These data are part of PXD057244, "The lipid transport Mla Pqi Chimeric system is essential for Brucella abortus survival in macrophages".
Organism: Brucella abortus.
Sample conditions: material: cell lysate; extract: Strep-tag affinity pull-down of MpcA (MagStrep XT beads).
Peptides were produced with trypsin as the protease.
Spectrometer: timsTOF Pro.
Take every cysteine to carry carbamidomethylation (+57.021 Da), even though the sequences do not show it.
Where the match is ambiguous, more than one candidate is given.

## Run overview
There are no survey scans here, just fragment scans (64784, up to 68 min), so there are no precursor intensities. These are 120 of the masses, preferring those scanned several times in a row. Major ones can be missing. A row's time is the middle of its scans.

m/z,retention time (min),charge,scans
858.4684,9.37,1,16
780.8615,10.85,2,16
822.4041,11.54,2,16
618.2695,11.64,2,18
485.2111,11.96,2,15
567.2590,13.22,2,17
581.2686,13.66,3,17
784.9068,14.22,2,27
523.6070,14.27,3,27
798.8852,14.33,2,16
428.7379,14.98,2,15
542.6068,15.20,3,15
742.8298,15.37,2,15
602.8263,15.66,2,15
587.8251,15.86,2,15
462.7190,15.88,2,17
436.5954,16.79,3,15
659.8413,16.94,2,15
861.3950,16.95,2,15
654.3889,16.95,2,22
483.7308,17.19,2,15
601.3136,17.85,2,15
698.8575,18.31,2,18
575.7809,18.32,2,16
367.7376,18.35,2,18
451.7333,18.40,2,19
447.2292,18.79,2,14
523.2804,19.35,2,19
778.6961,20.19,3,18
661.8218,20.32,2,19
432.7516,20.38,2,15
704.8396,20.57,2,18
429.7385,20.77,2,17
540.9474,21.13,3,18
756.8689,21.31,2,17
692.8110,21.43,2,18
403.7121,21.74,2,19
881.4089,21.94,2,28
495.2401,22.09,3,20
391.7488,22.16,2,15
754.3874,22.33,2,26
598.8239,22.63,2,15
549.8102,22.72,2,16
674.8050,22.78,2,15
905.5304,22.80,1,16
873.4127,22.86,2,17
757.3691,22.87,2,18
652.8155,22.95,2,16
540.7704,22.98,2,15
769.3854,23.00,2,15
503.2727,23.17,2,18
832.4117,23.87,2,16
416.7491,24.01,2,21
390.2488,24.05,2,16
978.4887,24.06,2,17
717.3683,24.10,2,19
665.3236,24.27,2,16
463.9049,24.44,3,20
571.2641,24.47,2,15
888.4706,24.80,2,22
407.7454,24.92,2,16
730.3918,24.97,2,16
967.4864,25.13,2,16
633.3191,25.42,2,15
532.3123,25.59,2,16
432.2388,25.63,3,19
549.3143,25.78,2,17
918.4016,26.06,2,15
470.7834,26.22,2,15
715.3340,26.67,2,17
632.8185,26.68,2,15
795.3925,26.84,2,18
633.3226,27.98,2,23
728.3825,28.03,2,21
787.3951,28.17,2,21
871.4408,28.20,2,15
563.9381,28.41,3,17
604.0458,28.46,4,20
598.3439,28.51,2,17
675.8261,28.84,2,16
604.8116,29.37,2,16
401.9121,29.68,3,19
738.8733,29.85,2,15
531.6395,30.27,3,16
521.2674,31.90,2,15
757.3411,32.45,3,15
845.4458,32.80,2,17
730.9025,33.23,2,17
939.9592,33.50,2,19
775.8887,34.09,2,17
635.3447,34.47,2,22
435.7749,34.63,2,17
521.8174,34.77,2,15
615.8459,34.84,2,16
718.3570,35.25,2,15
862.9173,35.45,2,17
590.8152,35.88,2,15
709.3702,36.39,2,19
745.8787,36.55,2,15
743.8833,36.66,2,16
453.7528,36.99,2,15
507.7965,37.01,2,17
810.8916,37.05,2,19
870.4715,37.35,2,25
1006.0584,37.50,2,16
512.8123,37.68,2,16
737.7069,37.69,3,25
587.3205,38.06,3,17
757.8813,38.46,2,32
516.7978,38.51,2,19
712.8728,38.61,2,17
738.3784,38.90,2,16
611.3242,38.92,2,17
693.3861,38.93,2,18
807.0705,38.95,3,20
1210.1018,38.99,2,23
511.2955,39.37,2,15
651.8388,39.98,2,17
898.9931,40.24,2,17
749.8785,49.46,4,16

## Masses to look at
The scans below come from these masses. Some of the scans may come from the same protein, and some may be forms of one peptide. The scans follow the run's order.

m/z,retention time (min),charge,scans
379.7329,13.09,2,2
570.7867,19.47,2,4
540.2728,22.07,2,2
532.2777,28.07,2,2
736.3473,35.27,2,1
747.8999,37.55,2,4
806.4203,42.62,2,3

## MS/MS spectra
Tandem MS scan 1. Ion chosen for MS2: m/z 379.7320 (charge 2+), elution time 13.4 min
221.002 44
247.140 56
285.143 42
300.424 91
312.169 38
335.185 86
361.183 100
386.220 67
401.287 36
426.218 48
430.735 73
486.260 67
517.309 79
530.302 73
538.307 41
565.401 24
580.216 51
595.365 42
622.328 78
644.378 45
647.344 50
Candidate: no reliable match

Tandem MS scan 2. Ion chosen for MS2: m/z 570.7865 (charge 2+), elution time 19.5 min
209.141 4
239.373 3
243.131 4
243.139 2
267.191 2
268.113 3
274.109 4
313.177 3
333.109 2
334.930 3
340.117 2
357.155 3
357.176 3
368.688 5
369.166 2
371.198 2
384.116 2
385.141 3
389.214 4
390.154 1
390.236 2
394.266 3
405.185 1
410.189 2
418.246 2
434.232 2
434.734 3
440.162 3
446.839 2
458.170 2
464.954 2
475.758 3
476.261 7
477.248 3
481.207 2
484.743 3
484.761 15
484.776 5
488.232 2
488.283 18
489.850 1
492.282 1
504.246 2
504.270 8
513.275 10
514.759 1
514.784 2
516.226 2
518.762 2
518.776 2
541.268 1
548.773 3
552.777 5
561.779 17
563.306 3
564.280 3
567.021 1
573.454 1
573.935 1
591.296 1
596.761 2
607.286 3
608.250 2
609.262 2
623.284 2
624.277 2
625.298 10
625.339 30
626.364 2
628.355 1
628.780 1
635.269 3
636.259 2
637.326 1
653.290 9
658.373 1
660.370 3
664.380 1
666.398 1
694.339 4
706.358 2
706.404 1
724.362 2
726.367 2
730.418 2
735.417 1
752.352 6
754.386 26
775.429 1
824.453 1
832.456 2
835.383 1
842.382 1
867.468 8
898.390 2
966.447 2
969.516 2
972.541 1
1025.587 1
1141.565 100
Candidate: DGTLEHVVDR
Probability: 99%
Peak labels:
625.339,y_5
754.386,y_6
488.283,y_4
561.779,precursor-18(2+)
484.761,y_8(2+)
625.298,a_6
513.275,y_9(2+)
653.290,b_6
867.468,y_7
504.270,y_9-18(2+)
752.352,b_7
368.688,y_6-18(2+)
274.109,b_3
389.214,y_3
313.177,y_5(2+)
635.269,b_6-18
475.758,y_8-18(2+)
371.198,y_3-18
434.232,y_7(2+)
488.232,a_5
516.226,b_5
724.362,a_7
966.447,b_9

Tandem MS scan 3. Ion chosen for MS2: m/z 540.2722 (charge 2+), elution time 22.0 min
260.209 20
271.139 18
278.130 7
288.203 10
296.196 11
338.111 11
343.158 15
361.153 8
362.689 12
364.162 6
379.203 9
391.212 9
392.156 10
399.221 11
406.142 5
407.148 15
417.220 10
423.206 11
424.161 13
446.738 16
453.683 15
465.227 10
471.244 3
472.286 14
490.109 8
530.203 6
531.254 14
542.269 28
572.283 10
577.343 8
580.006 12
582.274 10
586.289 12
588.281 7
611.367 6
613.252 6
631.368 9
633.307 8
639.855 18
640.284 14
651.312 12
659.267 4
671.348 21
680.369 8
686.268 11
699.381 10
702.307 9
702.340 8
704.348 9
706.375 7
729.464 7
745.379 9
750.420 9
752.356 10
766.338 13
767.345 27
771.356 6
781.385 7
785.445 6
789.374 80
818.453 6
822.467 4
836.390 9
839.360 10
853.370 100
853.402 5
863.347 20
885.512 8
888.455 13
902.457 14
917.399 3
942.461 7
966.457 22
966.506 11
Candidate: IISDDLTM(ox)R
Probability: 99%
Peak labels:
853.370,y_7
789.374,y_7-64
966.457,y_8
902.457,y_8-64
472.286,y_4-64
766.338,y_6
651.312,y_5
423.206,y_3
296.196,b_3-18
702.340,y_6-64
633.307,y_5-18

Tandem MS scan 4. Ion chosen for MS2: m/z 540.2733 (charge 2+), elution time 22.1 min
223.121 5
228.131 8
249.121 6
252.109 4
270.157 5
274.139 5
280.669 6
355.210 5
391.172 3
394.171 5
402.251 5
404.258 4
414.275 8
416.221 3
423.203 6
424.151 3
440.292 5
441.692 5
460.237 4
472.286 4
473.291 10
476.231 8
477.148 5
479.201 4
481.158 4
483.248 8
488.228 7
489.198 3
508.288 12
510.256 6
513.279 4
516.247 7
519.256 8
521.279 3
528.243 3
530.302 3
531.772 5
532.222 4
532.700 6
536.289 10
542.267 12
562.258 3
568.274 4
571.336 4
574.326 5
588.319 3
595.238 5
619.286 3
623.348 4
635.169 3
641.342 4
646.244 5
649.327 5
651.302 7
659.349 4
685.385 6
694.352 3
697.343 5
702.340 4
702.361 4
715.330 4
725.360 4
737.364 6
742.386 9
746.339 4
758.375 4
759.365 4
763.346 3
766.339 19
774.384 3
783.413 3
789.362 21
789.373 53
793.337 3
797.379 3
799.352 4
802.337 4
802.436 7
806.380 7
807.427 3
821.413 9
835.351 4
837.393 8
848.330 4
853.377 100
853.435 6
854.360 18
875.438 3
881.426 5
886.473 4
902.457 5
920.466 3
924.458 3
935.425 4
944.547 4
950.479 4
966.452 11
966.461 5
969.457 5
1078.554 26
Same precursor as scan 3 and at about the same time. The peaks in common include scan 3's y_3, y_5, y_6, y_7 and y_8.
Candidate: IISDDLTM(ox)R
Probability: 99%
Peak labels:
853.377,y_7
789.373,y_7-64
766.339,y_6
966.452,y_8
536.289,y_4
519.256,y_4-17
651.302,y_5
423.203,y_3
902.457,y_8-64
472.286,y_4-64
702.340,y_6-64
835.351,y_7-18

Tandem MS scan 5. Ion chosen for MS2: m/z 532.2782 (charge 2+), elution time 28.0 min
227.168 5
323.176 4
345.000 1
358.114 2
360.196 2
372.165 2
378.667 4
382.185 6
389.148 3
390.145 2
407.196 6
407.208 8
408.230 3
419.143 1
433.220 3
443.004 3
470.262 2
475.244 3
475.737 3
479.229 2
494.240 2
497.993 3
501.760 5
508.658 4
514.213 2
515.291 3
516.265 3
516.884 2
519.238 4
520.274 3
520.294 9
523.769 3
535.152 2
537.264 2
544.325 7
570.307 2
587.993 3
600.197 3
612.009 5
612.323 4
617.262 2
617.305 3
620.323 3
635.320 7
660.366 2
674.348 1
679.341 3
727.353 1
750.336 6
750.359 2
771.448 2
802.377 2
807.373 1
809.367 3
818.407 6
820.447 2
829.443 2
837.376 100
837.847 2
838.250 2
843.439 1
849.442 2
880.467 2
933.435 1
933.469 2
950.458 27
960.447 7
Against scan 3, this peptide measures about 15.99 Da lighter. Shifted by that mass: scan 3's y_3 to 407.208, y_5 to 635.320, y_6 to 750.336, y_7 to 837.376, y_8 to 950.458.
Candidate: IISDDLTMR
Probability: 99%
Peak labels:
837.376,y_7
950.458,y_8
520.294,y_4
407.208,y_3
635.320,y_5
750.336,y_6
475.737,y_8(2+)
523.769,precursor-17(2+)
617.305,y_5-18
933.435,y_8-17

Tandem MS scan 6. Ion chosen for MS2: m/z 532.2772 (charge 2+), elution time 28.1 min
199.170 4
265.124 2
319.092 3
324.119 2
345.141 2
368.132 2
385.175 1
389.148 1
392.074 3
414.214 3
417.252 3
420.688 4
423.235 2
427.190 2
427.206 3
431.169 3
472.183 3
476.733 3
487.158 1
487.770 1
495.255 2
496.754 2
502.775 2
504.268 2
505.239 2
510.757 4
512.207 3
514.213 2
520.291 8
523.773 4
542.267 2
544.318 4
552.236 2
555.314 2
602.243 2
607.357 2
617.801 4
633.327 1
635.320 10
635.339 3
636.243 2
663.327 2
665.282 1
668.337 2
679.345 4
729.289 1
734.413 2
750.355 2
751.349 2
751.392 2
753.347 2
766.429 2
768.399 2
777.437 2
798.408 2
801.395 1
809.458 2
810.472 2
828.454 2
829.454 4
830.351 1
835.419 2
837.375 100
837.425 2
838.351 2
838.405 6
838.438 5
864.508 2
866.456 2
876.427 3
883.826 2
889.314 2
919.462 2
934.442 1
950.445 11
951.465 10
The same precursor as scan 5 and at about the same time. Shared peaks include that scan's y_4, y_5, y_7 and y_8.
Candidate: IISDDLTMR
Probability: 99%
Peak labels:
837.375,y_7
950.445,y_8
635.320,y_5
520.291,y_4
523.773,precursor-17(2+)
750.355,y_6

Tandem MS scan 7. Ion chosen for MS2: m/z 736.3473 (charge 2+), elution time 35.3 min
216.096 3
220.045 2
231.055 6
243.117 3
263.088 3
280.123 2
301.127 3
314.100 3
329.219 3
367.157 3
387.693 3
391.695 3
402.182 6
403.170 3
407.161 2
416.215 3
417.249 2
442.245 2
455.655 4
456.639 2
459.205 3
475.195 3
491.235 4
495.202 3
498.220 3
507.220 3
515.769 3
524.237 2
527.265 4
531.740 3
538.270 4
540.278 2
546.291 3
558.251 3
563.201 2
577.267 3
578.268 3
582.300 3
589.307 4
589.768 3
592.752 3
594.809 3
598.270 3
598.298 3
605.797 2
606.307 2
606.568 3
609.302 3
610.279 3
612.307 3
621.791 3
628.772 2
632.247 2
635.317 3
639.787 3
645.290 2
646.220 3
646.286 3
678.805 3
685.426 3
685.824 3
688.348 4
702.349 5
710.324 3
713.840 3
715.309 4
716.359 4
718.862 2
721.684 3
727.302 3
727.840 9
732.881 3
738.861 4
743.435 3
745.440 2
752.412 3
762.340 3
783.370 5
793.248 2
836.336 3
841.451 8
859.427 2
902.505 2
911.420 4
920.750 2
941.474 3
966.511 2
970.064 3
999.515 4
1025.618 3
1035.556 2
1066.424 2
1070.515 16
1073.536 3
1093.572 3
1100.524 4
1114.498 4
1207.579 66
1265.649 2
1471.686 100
Candidate: TYHGGDGFTEFLK
Probability: 90%
Peak labels:
1471.686,precursor
1207.579,y_11
1070.515,y_10
727.840,precursor-17(2+)
841.451,y_7
402.182,b_3
498.220,b_5-18
685.824,y_12(2+)
459.205,b_4

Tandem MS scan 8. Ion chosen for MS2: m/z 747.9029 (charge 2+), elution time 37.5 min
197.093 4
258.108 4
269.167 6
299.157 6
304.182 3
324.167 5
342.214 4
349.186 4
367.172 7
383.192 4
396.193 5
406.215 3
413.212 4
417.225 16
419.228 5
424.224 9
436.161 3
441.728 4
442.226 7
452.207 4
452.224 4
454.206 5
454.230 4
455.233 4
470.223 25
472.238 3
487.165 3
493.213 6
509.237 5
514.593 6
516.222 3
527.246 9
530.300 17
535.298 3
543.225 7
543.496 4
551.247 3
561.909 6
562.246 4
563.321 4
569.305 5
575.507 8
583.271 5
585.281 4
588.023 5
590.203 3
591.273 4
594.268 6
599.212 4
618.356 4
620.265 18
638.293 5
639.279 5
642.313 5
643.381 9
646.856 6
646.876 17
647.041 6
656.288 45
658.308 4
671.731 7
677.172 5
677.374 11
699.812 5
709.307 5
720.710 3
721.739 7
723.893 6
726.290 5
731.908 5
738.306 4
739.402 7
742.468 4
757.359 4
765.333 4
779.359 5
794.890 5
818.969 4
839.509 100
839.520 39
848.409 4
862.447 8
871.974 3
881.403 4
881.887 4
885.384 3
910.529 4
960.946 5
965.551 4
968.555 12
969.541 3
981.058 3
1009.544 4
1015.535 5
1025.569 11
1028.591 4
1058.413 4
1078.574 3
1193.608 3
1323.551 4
Candidate: SDGPLGEPVLINAGR
Probability: 99%
Peak labels:
839.509,y_8
656.288,b_7
470.223,b_5
530.300,y_5
646.876,y_13(2+)
417.225,y_4
968.555,y_9
1025.569,y_10
527.246,b_6
643.381,y_6
442.226,a_5
509.237,b_6-18
452.207,b_5-18
618.356,y_12(2+)
383.192,internal DGPL
742.468,y_7
1078.574,b_11

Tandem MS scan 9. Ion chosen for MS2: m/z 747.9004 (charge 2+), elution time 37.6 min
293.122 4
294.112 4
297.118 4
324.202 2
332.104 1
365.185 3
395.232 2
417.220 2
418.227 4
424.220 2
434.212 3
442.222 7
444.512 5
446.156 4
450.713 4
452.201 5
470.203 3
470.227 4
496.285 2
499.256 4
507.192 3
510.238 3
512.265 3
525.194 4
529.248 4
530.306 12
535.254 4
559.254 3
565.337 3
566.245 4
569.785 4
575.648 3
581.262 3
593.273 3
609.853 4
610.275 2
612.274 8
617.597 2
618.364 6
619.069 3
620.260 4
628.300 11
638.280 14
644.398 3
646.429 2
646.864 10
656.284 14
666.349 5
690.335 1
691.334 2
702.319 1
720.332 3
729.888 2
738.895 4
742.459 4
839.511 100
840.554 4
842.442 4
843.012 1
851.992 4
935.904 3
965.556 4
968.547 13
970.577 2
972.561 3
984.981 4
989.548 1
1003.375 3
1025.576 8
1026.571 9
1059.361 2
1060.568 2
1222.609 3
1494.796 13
Same precursor as scan 8 and at about the same time. Shared peaks include that scan's y_4, y_5, y_7, y_8, y_9, y_10, y_12(2+) and y_13(2+).
Candidate: SDGPLGEPVLINAGR
Probability: 99%
Peak labels:
839.511,y_8
638.280,b_7-18
656.284,b_7
968.547,y_9
1494.796,precursor
530.306,y_5
646.864,y_13(2+)
1026.571,y_10+i
1025.576,y_10
618.364,y_12(2+)
609.853,y_12-17(2+)
470.227,b_5
738.895,precursor-18(2+)
742.459,y_7
1060.568,b_11-18
417.220,y_4

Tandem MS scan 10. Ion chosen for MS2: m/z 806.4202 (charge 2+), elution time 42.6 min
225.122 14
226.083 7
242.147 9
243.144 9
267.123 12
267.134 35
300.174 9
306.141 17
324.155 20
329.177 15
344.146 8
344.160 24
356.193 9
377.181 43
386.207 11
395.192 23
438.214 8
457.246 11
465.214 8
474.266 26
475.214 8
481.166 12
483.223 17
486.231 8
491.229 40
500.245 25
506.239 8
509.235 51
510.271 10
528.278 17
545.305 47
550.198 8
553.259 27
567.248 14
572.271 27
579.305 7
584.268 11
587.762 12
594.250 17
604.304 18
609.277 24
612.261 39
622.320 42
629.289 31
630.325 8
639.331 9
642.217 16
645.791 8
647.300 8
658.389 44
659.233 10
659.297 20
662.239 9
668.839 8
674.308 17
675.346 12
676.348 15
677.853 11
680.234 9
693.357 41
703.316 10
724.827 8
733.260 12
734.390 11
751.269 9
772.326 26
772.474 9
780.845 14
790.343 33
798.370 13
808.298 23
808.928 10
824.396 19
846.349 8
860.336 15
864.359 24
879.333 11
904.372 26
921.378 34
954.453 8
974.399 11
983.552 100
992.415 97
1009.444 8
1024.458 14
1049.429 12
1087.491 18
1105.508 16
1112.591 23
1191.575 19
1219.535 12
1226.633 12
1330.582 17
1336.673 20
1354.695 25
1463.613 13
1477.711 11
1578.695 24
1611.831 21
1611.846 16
Candidate: GSLQNEPDILAALDR
Probability: 99%
Peak labels:
983.552,y_9
545.305,y_5
658.389,y_6
612.261,b_6-17
629.289,b_6
474.266,y_4
1354.695,y_12
500.245,b_5
1112.591,y_10
1611.831,precursor
1336.673,y_12-18
483.223,b_5-17
528.278,y_5-17
1226.633,y_11
677.853,y_12(2+)
457.246,y_4-17
734.390,y_13(2+)
386.207,b_4
356.193,internal LQN
954.453,b_9
668.839,y_12-18(2+)
Likely interfering peptide: IQSGADSMMALNAGTF, 2+, precursor 807.37. Ions: b_2 242.147, y_2 267.134, y_3 324.155, y_4 395.192, y_5 509.235, b_6 572.271, y_6 622.320, b_7 659.297, y_7 693.357, b_8 790.343, y_8 824.396, b_9 921.378, b_10 992.415, b_11 1105.508

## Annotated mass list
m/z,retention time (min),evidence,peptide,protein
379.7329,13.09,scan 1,unknown,-
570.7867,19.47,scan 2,DGTLEHVVDR,D-isomer specific 2-hydroxyacid dehydrogenase family protein (Q57G06)
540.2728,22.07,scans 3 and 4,IISDDLTM(ox)R,D-isomer specific 2-hydroxyacid dehydrogenase family protein (Q57G06)
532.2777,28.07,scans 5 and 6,IISDDLTMR,D-isomer specific 2-hydroxyacid dehydrogenase family protein (Q57G06)
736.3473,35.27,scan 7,TYHGGDGFTEFLK,D-isomer specific 2-hydroxyacid dehydrogenase family protein (Q57G06)
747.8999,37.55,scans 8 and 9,SDGPLGEPVLINAGR,D-isomer specific 2-hydroxyacid dehydrogenase family protein (Q57G06)
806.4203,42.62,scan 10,GSLQNEPDILAALDR,D-isomer specific 2-hydroxyacid dehydrogenase family protein (Q57G06)

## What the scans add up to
- Scans 2, 3, 4, 5, 6, 7, 8, 9 and 10: 5 peptides of D-isomer specific 2-hydroxyacid dehydrogenase family protein (BruAb1_0005, Q57G06). These scans cover residues 90-98, 178-190, 219-248 and 305-314 of its 318 residues.